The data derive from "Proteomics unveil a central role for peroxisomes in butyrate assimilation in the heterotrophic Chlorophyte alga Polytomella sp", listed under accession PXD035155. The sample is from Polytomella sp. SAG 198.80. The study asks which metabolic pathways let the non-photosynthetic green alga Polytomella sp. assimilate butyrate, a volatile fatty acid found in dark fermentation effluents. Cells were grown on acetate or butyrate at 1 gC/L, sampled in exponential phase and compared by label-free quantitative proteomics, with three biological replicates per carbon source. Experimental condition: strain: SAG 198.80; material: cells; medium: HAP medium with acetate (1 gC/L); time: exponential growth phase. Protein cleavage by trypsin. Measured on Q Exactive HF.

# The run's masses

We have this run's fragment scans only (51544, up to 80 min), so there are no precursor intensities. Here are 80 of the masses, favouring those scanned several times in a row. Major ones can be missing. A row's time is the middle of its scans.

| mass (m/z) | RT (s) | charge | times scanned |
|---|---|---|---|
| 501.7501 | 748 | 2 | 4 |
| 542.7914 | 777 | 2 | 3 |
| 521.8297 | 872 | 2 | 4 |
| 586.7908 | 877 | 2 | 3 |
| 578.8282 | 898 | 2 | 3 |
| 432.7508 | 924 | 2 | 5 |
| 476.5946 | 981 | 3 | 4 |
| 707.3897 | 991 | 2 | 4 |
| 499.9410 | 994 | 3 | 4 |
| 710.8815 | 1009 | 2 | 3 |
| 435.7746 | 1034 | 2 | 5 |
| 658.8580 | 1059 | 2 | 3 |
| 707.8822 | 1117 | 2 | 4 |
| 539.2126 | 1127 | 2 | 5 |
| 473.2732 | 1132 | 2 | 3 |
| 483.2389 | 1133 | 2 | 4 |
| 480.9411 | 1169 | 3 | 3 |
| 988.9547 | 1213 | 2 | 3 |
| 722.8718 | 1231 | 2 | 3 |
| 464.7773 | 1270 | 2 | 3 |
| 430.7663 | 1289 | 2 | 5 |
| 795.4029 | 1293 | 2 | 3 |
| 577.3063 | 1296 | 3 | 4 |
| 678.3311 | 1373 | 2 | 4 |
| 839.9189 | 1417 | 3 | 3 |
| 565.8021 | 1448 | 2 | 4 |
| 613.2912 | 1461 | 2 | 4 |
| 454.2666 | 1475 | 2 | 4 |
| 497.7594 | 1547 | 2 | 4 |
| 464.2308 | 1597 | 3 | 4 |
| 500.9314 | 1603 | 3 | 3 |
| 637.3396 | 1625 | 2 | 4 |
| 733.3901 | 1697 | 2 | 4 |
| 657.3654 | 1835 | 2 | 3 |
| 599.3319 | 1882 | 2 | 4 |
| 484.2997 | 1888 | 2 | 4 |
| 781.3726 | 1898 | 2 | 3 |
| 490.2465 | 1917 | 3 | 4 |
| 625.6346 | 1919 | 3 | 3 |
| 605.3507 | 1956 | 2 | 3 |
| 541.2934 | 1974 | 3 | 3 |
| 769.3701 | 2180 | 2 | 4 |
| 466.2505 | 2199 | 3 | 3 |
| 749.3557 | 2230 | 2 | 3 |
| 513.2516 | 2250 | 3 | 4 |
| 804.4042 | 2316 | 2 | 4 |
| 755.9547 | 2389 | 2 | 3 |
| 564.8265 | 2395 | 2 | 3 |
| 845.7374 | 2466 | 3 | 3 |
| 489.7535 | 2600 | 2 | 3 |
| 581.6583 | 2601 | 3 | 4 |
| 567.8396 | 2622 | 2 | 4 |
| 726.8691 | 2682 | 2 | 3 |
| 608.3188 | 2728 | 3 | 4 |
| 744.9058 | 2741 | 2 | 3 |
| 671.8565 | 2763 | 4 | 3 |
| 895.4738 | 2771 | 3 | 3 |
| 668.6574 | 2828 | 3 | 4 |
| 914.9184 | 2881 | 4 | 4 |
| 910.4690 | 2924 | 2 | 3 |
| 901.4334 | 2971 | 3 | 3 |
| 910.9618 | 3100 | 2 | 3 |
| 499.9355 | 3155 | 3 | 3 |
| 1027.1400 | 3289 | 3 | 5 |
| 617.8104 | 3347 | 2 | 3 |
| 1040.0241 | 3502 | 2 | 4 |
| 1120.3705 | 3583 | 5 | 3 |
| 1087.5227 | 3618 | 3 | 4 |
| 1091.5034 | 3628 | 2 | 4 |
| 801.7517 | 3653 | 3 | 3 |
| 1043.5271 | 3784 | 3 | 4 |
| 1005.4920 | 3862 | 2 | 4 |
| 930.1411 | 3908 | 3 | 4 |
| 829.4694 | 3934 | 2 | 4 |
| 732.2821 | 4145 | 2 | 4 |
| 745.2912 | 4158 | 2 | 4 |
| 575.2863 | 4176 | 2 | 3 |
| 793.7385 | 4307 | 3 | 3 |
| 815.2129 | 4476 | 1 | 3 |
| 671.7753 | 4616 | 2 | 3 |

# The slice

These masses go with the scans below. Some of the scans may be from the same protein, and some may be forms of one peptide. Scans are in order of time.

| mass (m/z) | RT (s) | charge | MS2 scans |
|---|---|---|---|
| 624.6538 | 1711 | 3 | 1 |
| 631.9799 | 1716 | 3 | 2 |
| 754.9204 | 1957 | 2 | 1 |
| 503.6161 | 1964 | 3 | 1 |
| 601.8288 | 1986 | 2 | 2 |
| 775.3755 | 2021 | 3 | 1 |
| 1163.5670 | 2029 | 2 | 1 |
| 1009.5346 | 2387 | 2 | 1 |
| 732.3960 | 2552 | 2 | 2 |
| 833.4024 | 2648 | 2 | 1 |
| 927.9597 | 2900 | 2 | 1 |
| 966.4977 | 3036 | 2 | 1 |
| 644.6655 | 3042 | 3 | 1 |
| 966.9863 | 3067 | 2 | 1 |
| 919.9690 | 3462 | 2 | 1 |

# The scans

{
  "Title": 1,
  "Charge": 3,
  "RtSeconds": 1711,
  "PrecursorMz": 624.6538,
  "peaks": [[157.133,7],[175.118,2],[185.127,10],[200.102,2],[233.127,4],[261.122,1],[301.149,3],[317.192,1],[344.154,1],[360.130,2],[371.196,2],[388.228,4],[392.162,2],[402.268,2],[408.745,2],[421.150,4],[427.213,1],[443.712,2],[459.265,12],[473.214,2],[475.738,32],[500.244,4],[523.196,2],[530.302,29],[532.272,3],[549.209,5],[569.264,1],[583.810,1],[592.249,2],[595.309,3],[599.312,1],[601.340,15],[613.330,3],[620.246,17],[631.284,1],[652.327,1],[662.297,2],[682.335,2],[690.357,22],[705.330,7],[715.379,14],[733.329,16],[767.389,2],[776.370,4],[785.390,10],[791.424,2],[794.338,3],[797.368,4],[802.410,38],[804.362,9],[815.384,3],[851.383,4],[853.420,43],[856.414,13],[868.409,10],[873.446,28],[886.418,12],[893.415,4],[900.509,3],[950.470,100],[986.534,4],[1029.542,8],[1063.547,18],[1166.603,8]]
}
Interpreted peaks:
  175.118 y1 +R
  317.192 y3 +AA
  388.228 y4 +A
  459.265 y5 +A
  530.302 y6 +A
  601.340 y7 +A
  715.379 y8 +N
  802.410 y9 +S
  873.446 y10 +A
  986.534 y11 +L
  200.102 b2 +AQ
  301.149 b3 +T
  500.244 b5 +QA
  613.330 b6 +L
  815.384 b8 +SD
  886.418 b9 +A
  785.390 y9-17
  797.368 b8-18
  868.409 b9-18
  344.154 ASNA internal
Candidate: AQTQALSDALASNAAAAAAR
P(correct): 0.99
Protein: 5-methyltetrahydropteroyltriglutamate--homocysteine S-methyltransferase (PPAR00522_LOCUS6265, A0A7S0UVU7, Polytomella parva)

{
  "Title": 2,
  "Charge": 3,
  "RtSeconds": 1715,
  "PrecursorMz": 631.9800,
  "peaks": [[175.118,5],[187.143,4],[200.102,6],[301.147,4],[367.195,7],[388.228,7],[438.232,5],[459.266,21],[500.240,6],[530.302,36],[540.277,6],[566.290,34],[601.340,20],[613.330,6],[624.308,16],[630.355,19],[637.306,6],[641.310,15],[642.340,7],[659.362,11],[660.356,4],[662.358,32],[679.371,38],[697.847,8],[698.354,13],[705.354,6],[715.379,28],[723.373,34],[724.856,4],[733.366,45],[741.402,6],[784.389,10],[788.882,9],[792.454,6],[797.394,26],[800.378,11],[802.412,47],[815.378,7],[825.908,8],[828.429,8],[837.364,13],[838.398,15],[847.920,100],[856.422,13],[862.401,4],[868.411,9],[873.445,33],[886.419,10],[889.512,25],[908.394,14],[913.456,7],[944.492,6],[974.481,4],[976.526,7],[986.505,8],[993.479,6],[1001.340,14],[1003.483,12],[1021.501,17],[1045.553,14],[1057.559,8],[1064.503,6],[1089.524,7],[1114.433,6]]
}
Compared with scan 1, the neutral mass is about 21.98 Da heavier. Shared peaks include scan 1's y1, y4, y5, y6, y7, y8, y9 and y10. Shifted by that mass: that scan's b8 to 837.364, b9 to 908.394.
Interpreted peaks:
  175.118 y1 +R
  388.228 y4 +AAA
  459.266 y5 +A
  530.302 y6 +A
  601.340 y7 +A
  715.379 y8 +N
  802.412 y9 +S
  873.445 y10 +A
  1057.559 y12 +AL
  641.310 y14^2 +SD(+21.98)
  697.847 y15^2 +L
  733.366 y16^2 +A
  797.394 y17^2 +Q
  847.920 y18^2 +T
  200.102 b2 +AQ
  301.147 b3 +T
  500.240 b5 +QA
  613.330 b6 +L
  837.364 b8 +SD(+21.98)
  908.394 b9 +A
  1021.501 b10 +L
  698.354 y8-17
  784.389 y9-18
  856.422 y10-17
  724.856 y16-17^2
  788.882 y17-17^2
  1003.483 b10-18
Candidate: AQTQALSDALASNAAAAAAR with a sodium ion in place of a proton (+21.982 Da); the site is not settled
P(correct): 0.90
Protein: 5-methyltetrahydropteroyltriglutamate--homocysteine S-methyltransferase (PPAR00522_LOCUS6265, A0A7S0UVU7, Polytomella parva)

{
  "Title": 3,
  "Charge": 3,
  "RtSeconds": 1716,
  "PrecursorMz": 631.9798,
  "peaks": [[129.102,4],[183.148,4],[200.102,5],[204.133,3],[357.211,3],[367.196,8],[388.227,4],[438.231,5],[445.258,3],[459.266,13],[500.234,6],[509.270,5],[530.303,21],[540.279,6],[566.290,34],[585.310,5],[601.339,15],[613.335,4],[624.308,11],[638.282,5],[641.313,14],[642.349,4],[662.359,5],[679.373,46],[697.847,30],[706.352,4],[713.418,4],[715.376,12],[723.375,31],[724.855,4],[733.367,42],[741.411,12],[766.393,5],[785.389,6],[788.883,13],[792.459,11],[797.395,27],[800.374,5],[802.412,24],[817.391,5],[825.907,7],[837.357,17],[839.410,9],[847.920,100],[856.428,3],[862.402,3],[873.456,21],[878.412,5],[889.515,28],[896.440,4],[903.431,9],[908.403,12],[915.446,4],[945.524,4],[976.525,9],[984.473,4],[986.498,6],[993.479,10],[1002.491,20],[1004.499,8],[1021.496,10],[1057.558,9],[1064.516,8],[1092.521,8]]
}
The same precursor as scan 2 and at about the same time. Shared peaks include scan 2's y9, y10, y12, y14^2, y15^2, y16^2, y17^2 and y18^2.
Interpreted peaks:
  388.227 y4
  459.266 y5 +A
  530.303 y6 +A
  601.339 y7 +A
  715.376 y8 +N
  802.412 y9 +S
  873.456 y10 +A
  1057.558 y12 +AL
  641.313 y14^2 +SD(+21.98)
  697.847 y15^2 +L
  733.367 y16^2 +A
  797.395 y17^2 +Q
  847.920 y18^2 +T
  200.102 b2 +AQ
  613.335 b6
  837.357 b8 +SD(+21.98)
  908.403 b9 +A
  1021.496 b10 +L
  1092.521 b11 +A
  785.389 y9-17
  856.428 y10-17
  724.855 y16-17^2
  788.883 y17-17^2
  839.410 y18-17^2
  903.431 y19-17^2
Candidate: AQTQALSDALASNAAAAAAR, carrying a sodium ion in place of a proton (+21.982 Da) at an undetermined site
P(correct): 0.90
Protein: 5-methyltetrahydropteroyltriglutamate--homocysteine S-methyltransferase (PPAR00522_LOCUS6265, A0A7S0UVU7, Polytomella parva)

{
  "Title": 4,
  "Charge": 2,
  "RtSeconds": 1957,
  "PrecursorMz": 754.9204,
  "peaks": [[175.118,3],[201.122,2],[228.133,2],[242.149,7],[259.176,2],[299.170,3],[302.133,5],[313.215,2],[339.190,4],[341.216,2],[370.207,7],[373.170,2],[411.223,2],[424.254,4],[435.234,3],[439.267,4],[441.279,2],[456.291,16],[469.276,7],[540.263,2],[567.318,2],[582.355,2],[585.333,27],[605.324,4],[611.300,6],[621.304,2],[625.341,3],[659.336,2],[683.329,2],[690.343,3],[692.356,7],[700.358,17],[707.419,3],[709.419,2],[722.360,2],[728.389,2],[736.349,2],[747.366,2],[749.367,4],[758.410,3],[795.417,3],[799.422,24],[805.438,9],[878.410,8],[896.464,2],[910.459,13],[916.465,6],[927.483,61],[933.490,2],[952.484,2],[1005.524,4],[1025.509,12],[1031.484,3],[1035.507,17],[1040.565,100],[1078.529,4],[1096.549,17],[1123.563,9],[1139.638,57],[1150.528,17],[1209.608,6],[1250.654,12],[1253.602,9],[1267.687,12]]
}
Interpreted peaks:
  175.118 y1 +R
  456.291 y4 +PAI
  585.333 y5 +E
  700.358 y6 +D
  799.422 y7 +V
  927.483 y8 +Q
  1040.565 y9 +I
  1139.638 y10 +V
  1267.687 y11 +Q
  242.149 b3 +AGI
  370.207 b4 +Q
  469.276 b5 +V
  582.355 b6 +I
  439.267 y4-17
  567.318 y5-18
  683.329 y6-17
  910.459 y8-17
  625.341 y11-18^2
  441.279 a5
  228.133 QV internal
  299.170 GIQ internal
  341.216 IQV internal
Candidate: AGIQVIQVDEPAIR
P(correct): 0.99
Protein: 5-methyltetrahydropteroyltriglutamate--homocysteine S-methyltransferase (PPAR00522_LOCUS6265, A0A7S0UVU7, Polytomella parva)
Probable second peptide in the scan: TAEIATEALAEYTK/2 at m/z 755.88, with b3 302.133, y3 411.223, y4 540.263, y5 611.300, y7 795.417, y9 1025.509, y10 1096.549

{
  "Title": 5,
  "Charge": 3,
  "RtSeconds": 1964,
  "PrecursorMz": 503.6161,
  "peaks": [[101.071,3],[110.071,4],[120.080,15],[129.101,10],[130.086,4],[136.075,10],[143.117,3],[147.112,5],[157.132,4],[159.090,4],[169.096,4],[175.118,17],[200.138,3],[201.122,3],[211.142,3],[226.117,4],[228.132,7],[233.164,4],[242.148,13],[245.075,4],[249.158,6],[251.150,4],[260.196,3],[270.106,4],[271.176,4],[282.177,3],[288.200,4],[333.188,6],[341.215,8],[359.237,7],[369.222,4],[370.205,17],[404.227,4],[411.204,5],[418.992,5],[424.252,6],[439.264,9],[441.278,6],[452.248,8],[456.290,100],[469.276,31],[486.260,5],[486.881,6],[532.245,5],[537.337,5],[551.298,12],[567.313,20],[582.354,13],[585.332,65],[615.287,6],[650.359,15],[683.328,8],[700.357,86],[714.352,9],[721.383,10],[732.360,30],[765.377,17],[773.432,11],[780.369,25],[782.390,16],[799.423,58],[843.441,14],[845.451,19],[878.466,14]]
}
Same neutral mass as scan 4, in a different charge state and at about the same time. Recurring here: scan 4's b4, b5, b6, y1, y4, y5, y6 and y7.
Interpreted peaks:
  175.118 y1 +R
  288.200 y2 +I
  359.237 y3 +A
  456.290 y4 +P
  585.332 y5 +E
  700.357 y6 +D
  799.423 y7 +V
  242.148 b3 +AGI
  370.205 b4 +Q
  469.276 b5 +V
  582.354 b6 +I
  271.176 y2-17
  439.264 y4-17
  683.328 y6-17
  782.390 y7-17
  452.248 b5-17
  101.071 a2
  441.278 a5
  169.096 PA internal
  200.138 QV-28 internal
  228.132 QV internal
  245.075 DE internal
  282.177 PAI internal
  341.215 IQV internal
Candidate: AGIQVIQVDEPAIR
P(correct): 0.99
Protein: 5-methyltetrahydropteroyltriglutamate--homocysteine S-methyltransferase (PPAR00522_LOCUS6265, A0A7S0UVU7, Polytomella parva)

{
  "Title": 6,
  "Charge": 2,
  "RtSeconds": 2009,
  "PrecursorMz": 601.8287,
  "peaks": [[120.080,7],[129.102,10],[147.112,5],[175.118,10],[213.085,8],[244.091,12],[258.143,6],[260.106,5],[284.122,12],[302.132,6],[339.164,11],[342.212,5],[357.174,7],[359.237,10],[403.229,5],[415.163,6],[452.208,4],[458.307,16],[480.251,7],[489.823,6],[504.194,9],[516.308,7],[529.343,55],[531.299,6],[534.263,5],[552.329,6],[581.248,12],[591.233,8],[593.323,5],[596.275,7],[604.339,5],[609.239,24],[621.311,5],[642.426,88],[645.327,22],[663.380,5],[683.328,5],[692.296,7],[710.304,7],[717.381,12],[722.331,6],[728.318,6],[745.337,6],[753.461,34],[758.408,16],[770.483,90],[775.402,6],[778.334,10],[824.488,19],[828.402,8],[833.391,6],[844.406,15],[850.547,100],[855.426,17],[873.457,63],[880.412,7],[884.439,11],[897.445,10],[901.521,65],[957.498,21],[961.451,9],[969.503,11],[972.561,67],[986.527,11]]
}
Interpreted peaks:
  175.118 y1 +R
  359.237 y3 +AI
  458.307 y4 +V
  529.343 y5 +A
  642.426 y6 +L
  770.483 y7 +Q
  901.521 y8 +M
  972.561 y9 +A
  302.132 b3 +ETA
  342.212 y3-17
  753.461 y7-17
  213.085 b2-18
  284.122 b3-18
  415.163 b4-18
  728.318 b7-17
  897.445 b9-18
  260.106 MQ internal
Candidate: ETAMQLAVAIR
P(correct): 0.99
Protein: 5-methyltetrahydropteroyltriglutamate--homocysteine S-methyltransferase (PPAR00522_LOCUS6265, A0A7S0UVU7, Polytomella parva)

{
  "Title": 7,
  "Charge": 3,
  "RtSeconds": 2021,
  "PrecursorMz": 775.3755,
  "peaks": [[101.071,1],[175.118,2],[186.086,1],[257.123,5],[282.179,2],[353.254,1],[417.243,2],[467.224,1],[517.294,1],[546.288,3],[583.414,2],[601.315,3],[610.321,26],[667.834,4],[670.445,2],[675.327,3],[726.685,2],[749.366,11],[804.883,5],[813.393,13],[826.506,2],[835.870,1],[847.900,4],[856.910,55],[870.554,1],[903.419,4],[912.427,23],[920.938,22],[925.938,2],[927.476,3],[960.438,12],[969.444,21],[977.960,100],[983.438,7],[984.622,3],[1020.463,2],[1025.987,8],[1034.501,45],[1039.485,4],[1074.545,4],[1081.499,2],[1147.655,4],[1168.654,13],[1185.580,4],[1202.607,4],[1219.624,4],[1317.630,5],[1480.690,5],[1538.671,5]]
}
Interpreted peaks:
  175.118 y1 +R
  417.243 y3 +IE
  546.288 y4 +E
  675.327 y5 +E
  1219.624 y9
  610.321 y9^2
  667.834 y10^2 +D
  749.366 y11^2 +Y
  813.393 y12^2 +Q
  856.910 y13^2 +S
  920.938 y14^2 +Q
  977.960 y15^2 +N
  1034.501 y16^2 +I
  257.123 b3 +AGQ
  927.476 y7-17
  1074.545 y8-17
  1202.607 y9-17
  601.315 y9-18^2
  1317.630 y10-17
  1480.690 y11-17
  804.883 y12-17^2
  847.900 y13-18^2
  912.427 y14-17^2
  969.444 y15-17^2
  1025.987 y16-17^2
  467.224 b5-17
  101.071 a2
  186.086 GQ internal
Candidate: AGQINQSQYDQFLREEIER
P(correct): 0.99
Protein: 5-methyltetrahydropteroyltriglutamate--homocysteine S-methyltransferase (PPAR00522_LOCUS6265, A0A7S0UVU7, Polytomella parva)

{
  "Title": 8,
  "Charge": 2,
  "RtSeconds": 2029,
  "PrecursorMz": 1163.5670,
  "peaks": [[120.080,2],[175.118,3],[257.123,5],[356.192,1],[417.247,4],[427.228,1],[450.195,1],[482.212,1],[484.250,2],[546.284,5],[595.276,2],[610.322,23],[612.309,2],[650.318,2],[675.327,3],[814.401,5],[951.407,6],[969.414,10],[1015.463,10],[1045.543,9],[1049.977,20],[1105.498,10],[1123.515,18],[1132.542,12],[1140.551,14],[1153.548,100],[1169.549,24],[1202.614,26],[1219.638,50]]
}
Interpreted peaks:
  175.118 y1 +R
  417.247 y3 +IE
  546.284 y4 +E
  675.327 y5 +E
  1219.638 y9
  610.322 y9^2
  257.123 b3 +AGQ
  484.250 b5 +IN
  612.309 b6 +Q
  1105.498 b10
  814.401 y6-17
  1202.614 y9-17
  595.276 b6-17
  1153.548 parent-18^2
  356.192 QIN internal
  120.080 immonium F
Candidate: AGQINQSQYDQFLREEIER selected as M+2
P(correct): 0.90
Protein: 5-methyltetrahydropteroyltriglutamate--homocysteine S-methyltransferase (PPAR00522_LOCUS6265, A0A7S0UVU7, Polytomella parva)

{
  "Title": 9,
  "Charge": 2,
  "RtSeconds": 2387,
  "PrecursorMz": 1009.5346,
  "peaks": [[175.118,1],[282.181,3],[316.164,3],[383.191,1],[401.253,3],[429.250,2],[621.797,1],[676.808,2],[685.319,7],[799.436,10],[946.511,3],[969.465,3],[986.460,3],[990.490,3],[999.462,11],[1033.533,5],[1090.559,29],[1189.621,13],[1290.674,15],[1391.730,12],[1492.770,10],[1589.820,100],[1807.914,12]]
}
Interpreted peaks:
  175.118 y1 +R
  799.436 y7
  946.511 y8 +F
  1033.533 y9 +S
  1090.559 y10 +G
  1189.621 y11 +V
  1290.674 y12 +T
  1391.730 y13 +T
  1492.770 y14 +T
  1589.820 y15 +P
  1807.914 y17 +AF
  282.181 b3 +LPA
  429.250 b4 +F
  401.253 a4
  316.164 PAF internal
Candidate: LPAFPTTTVGSFPQTAQVR
P(correct): 0.99
Protein: 5-methyltetrahydropteroyltriglutamate--homocysteine S-methyltransferase (PPAR00522_LOCUS6265, A0A7S0UVU7, Polytomella parva)

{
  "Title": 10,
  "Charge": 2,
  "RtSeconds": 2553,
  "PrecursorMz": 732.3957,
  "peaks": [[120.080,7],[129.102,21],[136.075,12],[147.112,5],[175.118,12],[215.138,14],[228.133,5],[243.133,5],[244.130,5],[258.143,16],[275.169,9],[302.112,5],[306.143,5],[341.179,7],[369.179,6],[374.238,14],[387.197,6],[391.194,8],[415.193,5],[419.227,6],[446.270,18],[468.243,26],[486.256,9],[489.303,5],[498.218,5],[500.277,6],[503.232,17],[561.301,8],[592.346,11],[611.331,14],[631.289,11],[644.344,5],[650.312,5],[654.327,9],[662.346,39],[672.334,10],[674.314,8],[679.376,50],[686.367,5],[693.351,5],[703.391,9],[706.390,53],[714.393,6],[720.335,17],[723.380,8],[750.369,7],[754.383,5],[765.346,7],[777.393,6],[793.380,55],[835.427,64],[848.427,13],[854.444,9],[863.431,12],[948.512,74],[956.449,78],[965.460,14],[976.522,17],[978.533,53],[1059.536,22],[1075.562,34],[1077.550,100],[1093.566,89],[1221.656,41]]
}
Interpreted peaks:
  147.112 y1 +K
  275.169 y2 +Q
  374.238 y3 +V
  592.346 y5 +FA
  679.376 y6 +S
  978.533 y8 +WL
  1093.566 y9 +D
  1221.656 y10 +K
  611.331 y10^2
  243.133 b2 +EI
  486.256 b4 +KD
  672.334 b5 +W
  129.102 y1-18
  258.143 y2-17
  662.346 y6-17
  1075.562 y9-18
  468.243 b4-18
  654.327 b5-18
  854.444 b7-18
  215.138 a2
  723.380 parent-18^2
  306.143 SFA internal
  415.193 DWL internal
  419.227 LSFA internal
  120.080 immonium F
Candidate: EIKDWLSFAVQK
P(correct): 0.99
Protein: 5-methyltetrahydropteroyltriglutamate--homocysteine S-methyltransferase (PPAR00522_LOCUS6265, A0A7S0UVU7, Polytomella parva)

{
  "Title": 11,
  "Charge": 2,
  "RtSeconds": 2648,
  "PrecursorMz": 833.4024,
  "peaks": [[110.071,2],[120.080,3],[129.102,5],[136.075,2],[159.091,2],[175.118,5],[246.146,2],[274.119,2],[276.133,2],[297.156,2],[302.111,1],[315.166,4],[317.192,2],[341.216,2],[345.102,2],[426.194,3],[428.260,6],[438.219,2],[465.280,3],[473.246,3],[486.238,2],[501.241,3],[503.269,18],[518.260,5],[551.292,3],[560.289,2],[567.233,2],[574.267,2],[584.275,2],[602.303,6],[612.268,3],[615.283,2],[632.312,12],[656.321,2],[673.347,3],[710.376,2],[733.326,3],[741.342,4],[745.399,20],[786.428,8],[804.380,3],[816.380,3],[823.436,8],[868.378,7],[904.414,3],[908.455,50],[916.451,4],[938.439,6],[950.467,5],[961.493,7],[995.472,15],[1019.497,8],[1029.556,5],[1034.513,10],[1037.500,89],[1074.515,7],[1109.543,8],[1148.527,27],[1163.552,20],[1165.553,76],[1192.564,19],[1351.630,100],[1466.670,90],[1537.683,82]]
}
Interpreted peaks:
  175.118 y1 +R
  317.192 y3 +AA
  503.269 y4 +W
  632.312 y5 +E
  745.399 y6 +L
  908.455 y7 +Y
  1037.500 y8 +E
  1165.553 y9 +Q
  1351.630 y10 +W
  1466.670 y11 +D
  1537.683 y12 +A
  315.166 b3 +KAD
  501.241 b4 +W
  1034.513 b8
  1163.552 b9 +E
  486.238 y4-17
  615.283 y5-17
  1019.497 y8-18
  1148.527 y9-17
  297.156 b3-18
  612.268 b5-17
  473.246 a4
  274.119 DW-28 internal
  302.111 DW internal
  136.075 immonium Y
  159.091 immonium W
Candidate: KADWQEYLEWAAR
P(correct): 0.99
Protein: 5-methyltetrahydropteroyltriglutamate--homocysteine S-methyltransferase (PPAR00522_LOCUS6265, A0A7S0UVU7, Polytomella parva)

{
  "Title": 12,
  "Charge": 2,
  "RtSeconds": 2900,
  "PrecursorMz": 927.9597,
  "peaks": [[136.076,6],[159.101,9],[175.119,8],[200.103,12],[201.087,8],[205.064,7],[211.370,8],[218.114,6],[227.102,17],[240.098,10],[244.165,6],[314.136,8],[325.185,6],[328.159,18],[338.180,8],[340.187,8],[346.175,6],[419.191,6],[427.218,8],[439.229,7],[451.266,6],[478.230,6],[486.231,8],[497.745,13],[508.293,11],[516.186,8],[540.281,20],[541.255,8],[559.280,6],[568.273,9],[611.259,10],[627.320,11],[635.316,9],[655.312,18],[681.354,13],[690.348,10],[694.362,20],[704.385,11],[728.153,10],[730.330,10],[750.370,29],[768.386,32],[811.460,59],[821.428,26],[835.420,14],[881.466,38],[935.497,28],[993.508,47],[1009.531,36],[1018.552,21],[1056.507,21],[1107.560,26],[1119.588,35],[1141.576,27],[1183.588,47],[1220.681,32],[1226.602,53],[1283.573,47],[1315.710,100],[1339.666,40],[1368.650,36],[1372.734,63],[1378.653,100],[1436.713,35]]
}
Interpreted peaks:
  175.119 y1 +R
  508.293 y4 +SFV
  694.362 y5 +W
  935.497 y7 +LQ
  1183.588 y9 +TM(+15.99)
  690.348 y11^2 +PV
  1436.713 y12 +G
  205.064 b2 +GM(+15.99)
  419.191 b4 +LT
  1119.588 y9-64
  1315.710 y11-64
  681.354 y11-18^2
  1372.734 y12-64
Candidate: GM(+15.99)LTGPVTM(+15.99)LQWSFVR
P(correct): 0.90
Protein: 5-methyltetrahydropteroyltriglutamate--homocysteine S-methyltransferase (PPAR00522_LOCUS6265, A0A7S0UVU7, Polytomella parva)

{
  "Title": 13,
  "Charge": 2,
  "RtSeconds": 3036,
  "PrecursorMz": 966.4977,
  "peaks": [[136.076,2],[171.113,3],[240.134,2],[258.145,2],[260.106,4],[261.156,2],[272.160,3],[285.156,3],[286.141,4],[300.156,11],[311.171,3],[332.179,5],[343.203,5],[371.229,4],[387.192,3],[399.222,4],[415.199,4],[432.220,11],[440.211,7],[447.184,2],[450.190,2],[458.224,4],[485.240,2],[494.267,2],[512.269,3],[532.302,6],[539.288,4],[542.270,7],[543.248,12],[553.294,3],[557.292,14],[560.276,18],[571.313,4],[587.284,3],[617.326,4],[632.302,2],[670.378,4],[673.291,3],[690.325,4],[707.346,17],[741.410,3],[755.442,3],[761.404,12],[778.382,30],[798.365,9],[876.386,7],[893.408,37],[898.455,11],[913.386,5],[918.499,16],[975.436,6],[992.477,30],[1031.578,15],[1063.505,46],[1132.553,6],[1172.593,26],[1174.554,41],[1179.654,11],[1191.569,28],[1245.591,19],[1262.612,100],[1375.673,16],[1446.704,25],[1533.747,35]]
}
Interpreted peaks:
  261.156 y2 +NK
  432.220 y4 +NG
  560.276 y5 +Q
  707.346 y6 +F
  778.382 y7 +A
  893.408 y8 +D
  992.477 y9 +V
  1063.505 y10 +A
  1191.569 y11 +Q
  1262.612 y12 +A
  1375.673 y13 +I
  1533.747 y15 +SA
  171.113 b2 +LG
  300.156 b3 +E
  399.222 b4 +V
  557.292 b6 +SA
  670.378 b7 +I
  741.410 b8 +A
  415.199 y4-17
  543.248 y5-17
  690.325 y6-17
  876.386 y8-17
  975.436 y9-17
  1174.554 y11-17
  587.284 y11-18^2
  1245.591 y12-17
  539.288 b6-18
  272.160 a3
  371.229 a4
  240.134 VSA-18 internal
  258.145 VSA internal
  286.141 GEV internal
Candidate: LGEVSAIAQAVDAFQNGNK
P(correct): 0.99
Protein: 5-methyltetrahydropteroyltriglutamate--homocysteine S-methyltransferase (PPAR00522_LOCUS6265, A0A7S0UVU7, Polytomella parva)

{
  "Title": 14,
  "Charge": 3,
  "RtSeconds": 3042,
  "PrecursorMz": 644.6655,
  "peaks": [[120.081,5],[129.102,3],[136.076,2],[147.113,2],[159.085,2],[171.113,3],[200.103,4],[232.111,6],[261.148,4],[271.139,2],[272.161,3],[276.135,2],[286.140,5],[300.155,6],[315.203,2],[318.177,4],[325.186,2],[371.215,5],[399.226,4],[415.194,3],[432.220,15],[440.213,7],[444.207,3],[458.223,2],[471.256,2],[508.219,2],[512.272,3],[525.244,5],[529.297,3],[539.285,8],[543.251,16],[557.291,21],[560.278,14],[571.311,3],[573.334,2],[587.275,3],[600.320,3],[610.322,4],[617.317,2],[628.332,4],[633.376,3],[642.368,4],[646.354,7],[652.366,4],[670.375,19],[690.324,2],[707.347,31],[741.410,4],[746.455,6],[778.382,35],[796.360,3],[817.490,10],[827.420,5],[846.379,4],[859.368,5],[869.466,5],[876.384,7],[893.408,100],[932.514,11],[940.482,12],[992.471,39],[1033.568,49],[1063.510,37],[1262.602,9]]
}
The same neutral mass as scan 13, at another charge and at about the same time. The peaks in common include that scan's y4, y5, y6, y7, y8, y9, y10 and y12.
Interpreted peaks:
  147.113 y1 +K
  318.177 y3 +GN
  432.220 y4 +N
  560.278 y5 +Q
  707.347 y6 +F
  778.382 y7 +A
  893.408 y8 +D
  992.471 y9 +V
  1063.510 y10 +A
  1262.602 y12 +AQ
  171.113 b2 +LG
  300.155 b3 +E
  399.226 b4 +V
  557.291 b6 +SA
  670.375 b7 +I
  741.410 b8 +A
  869.466 b9 +Q
  129.102 y1-18
  415.194 y4-17
  543.251 y5-17
  690.324 y6-17
  876.384 y8-17
  539.285 b6-18
  652.366 b7-18
  272.161 a3
  529.297 a6
  200.103 AQ internal
  271.139 AQA internal
  276.135 FQ internal
  286.140 GEV internal
  120.081 immonium F
Candidate: LGEVSAIAQAVDAFQNGNK
P(correct): 0.99
Protein: 5-methyltetrahydropteroyltriglutamate--homocysteine S-methyltransferase (PPAR00522_LOCUS6265, A0A7S0UVU7, Polytomella parva)

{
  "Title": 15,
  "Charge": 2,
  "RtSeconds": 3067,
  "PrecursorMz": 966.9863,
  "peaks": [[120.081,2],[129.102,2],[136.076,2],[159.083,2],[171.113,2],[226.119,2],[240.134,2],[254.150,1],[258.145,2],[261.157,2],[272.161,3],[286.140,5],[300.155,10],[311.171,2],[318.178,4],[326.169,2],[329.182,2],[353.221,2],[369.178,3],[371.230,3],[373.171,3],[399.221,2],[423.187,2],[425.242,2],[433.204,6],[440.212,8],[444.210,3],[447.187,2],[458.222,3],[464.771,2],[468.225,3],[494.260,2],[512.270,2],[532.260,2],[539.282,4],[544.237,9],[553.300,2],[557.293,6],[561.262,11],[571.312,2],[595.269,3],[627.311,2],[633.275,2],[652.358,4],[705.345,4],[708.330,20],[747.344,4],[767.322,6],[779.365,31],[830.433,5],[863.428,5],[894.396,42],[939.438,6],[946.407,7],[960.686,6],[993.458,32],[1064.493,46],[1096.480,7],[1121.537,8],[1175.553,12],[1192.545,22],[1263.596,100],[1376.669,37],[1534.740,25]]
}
Relative to scan 13, this peptide measures about 0.98 Da heavier. The peaks in common include scan 13's b2, b3, b4, b6 and y2. Shifted by that mass: that scan's y4 to 433.204, y5 to 561.262, y6 to 708.330, y7 to 779.365, y8 to 894.396.
Interpreted peaks:
  261.157 y2 +NK
  318.178 y3 +G
  433.204 y4 +N(+0.98)
  561.262 y5 +Q
  708.330 y6 +F
  779.365 y7 +A
  894.396 y8 +D
  993.458 y9 +V
  1064.493 y10 +A
  1192.545 y11 +Q
  1263.596 y12 +A
  1376.669 y13 +I
  1534.740 y15 +SA
  171.113 b2 +LG
  300.155 b3 +E
  399.221 b4 +V
  557.293 b6 +SA
  129.102 y1-18
  544.237 y5-17
  539.282 b6-18
  652.358 b7-18
  272.161 a3
  371.230 a4
  240.134 VSA-18 internal
  258.145 VSA internal
  286.140 GEV internal
  373.171 GEVS internal
  120.081 immonium F
Candidate: LGEVSAIAQAVDAFQN(+0.98)GNK
P(correct): 0.98
Protein: 5-methyltetrahydropteroyltriglutamate--homocysteine S-methyltransferase (PPAR00522_LOCUS6265, A0A7S0UVU7, Polytomella parva)

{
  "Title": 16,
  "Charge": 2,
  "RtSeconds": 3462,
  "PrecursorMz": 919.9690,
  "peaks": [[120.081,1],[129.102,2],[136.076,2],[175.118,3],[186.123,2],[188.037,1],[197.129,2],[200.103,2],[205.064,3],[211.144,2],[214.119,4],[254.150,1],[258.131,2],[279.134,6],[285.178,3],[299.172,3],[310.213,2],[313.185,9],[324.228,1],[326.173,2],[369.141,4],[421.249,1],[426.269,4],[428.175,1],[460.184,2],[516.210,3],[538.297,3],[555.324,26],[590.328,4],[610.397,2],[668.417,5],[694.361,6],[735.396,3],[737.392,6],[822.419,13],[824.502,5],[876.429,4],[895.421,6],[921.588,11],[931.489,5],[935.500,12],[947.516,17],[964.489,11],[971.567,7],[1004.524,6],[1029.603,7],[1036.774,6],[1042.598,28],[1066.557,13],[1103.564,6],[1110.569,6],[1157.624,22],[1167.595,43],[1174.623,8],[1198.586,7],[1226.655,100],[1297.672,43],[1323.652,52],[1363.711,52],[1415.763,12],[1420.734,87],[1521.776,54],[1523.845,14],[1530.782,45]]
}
Relative to scan 12, the neutral mass is about 15.98 Da lighter. The peaks in common include that scan's b2, y1, y5 and y7. Moved by the same mass: scan 12's y9 to 1167.595, y12 to 1420.734.
Interpreted peaks:
  175.118 y1 +R
  421.249 y3 +FV
  694.361 y5 +WS
  822.419 y6 +Q
  935.500 y7 +L
  1066.557 y8 +M
  1167.595 y9 +T
  1363.711 y11 +PV
  1420.734 y12 +G
  1521.776 y13 +T
  205.064 b2 +GM(+15.99)
  254.150 b3-64
  120.081 immonium F
Candidate: GM(+15.99)LTGPVTMLQWSFVR
P(correct): 0.98
Protein: 5-methyltetrahydropteroyltriglutamate--homocysteine S-methyltransferase (PPAR00522_LOCUS6265, A0A7S0UVU7, Polytomella parva)

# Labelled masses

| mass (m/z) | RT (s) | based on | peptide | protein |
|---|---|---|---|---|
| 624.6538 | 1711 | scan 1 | AQTQALSDALASNAAAAAAR | 5-methyltetrahydropteroyltriglutamate--homocysteine S-methyltransferase (A0A7S0UVU7) |
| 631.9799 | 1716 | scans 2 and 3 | AQTQALSDALASNAAAAAAR, carrying a sodium ion in place of a proton (+21.982 Da) at an undetermined site | 5-methyltetrahydropteroyltriglutamate--homocysteine S-methyltransferase (A0A7S0UVU7) |
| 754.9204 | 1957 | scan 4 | AGIQVIQVDEPAIR | 5-methyltetrahydropteroyltriglutamate--homocysteine S-methyltransferase (A0A7S0UVU7) |
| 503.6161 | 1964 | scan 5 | AGIQVIQVDEPAIR | 5-methyltetrahydropteroyltriglutamate--homocysteine S-methyltransferase (A0A7S0UVU7) |
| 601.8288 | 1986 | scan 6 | ETAMQLAVAIR | 5-methyltetrahydropteroyltriglutamate--homocysteine S-methyltransferase (A0A7S0UVU7) |
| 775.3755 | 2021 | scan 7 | AGQINQSQYDQFLREEIER | 5-methyltetrahydropteroyltriglutamate--homocysteine S-methyltransferase (A0A7S0UVU7) |
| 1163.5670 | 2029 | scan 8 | AGQINQSQYDQFLREEIER selected as M+2 | 5-methyltetrahydropteroyltriglutamate--homocysteine S-methyltransferase (A0A7S0UVU7) |
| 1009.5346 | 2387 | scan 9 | LPAFPTTTVGSFPQTAQVR | 5-methyltetrahydropteroyltriglutamate--homocysteine S-methyltransferase (A0A7S0UVU7) |
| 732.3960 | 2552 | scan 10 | EIKDWLSFAVQK | 5-methyltetrahydropteroyltriglutamate--homocysteine S-methyltransferase (A0A7S0UVU7) |
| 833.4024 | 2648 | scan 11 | KADWQEYLEWAAR | 5-methyltetrahydropteroyltriglutamate--homocysteine S-methyltransferase (A0A7S0UVU7) |
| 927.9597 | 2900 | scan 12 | GM(+15.99)LTGPVTM(+15.99)LQWSFVR | 5-methyltetrahydropteroyltriglutamate--homocysteine S-methyltransferase (A0A7S0UVU7) |
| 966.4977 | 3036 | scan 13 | LGEVSAIAQAVDAFQNGNK | 5-methyltetrahydropteroyltriglutamate--homocysteine S-methyltransferase (A0A7S0UVU7) |
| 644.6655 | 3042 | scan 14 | LGEVSAIAQAVDAFQNGNK | 5-methyltetrahydropteroyltriglutamate--homocysteine S-methyltransferase (A0A7S0UVU7) |
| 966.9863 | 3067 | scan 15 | LGEVSAIAQAVDAFQN(+0.98)GNK | 5-methyltetrahydropteroyltriglutamate--homocysteine S-methyltransferase (A0A7S0UVU7) |
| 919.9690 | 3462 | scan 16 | GM(+15.99)LTGPVTMLQWSFVR | 5-methyltetrahydropteroyltriglutamate--homocysteine S-methyltransferase (A0A7S0UVU7) |

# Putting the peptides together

- Scans 1, 2, 3, 4, 5, 6, 7, 8, 9, 10, 11, 12, 13, 14, 15 and 16: 9 peptides of 5-methyltetrahydropteroyltriglutamate--homocysteine S-methyltransferase (PPAR00522_LOCUS6265, A0A7S0UVU7, Polytomella parva). These scans cover residues 365-415, 457-475, 483-501, 584-599, 606-616, 625-638 and 645-657 of its 828 residues.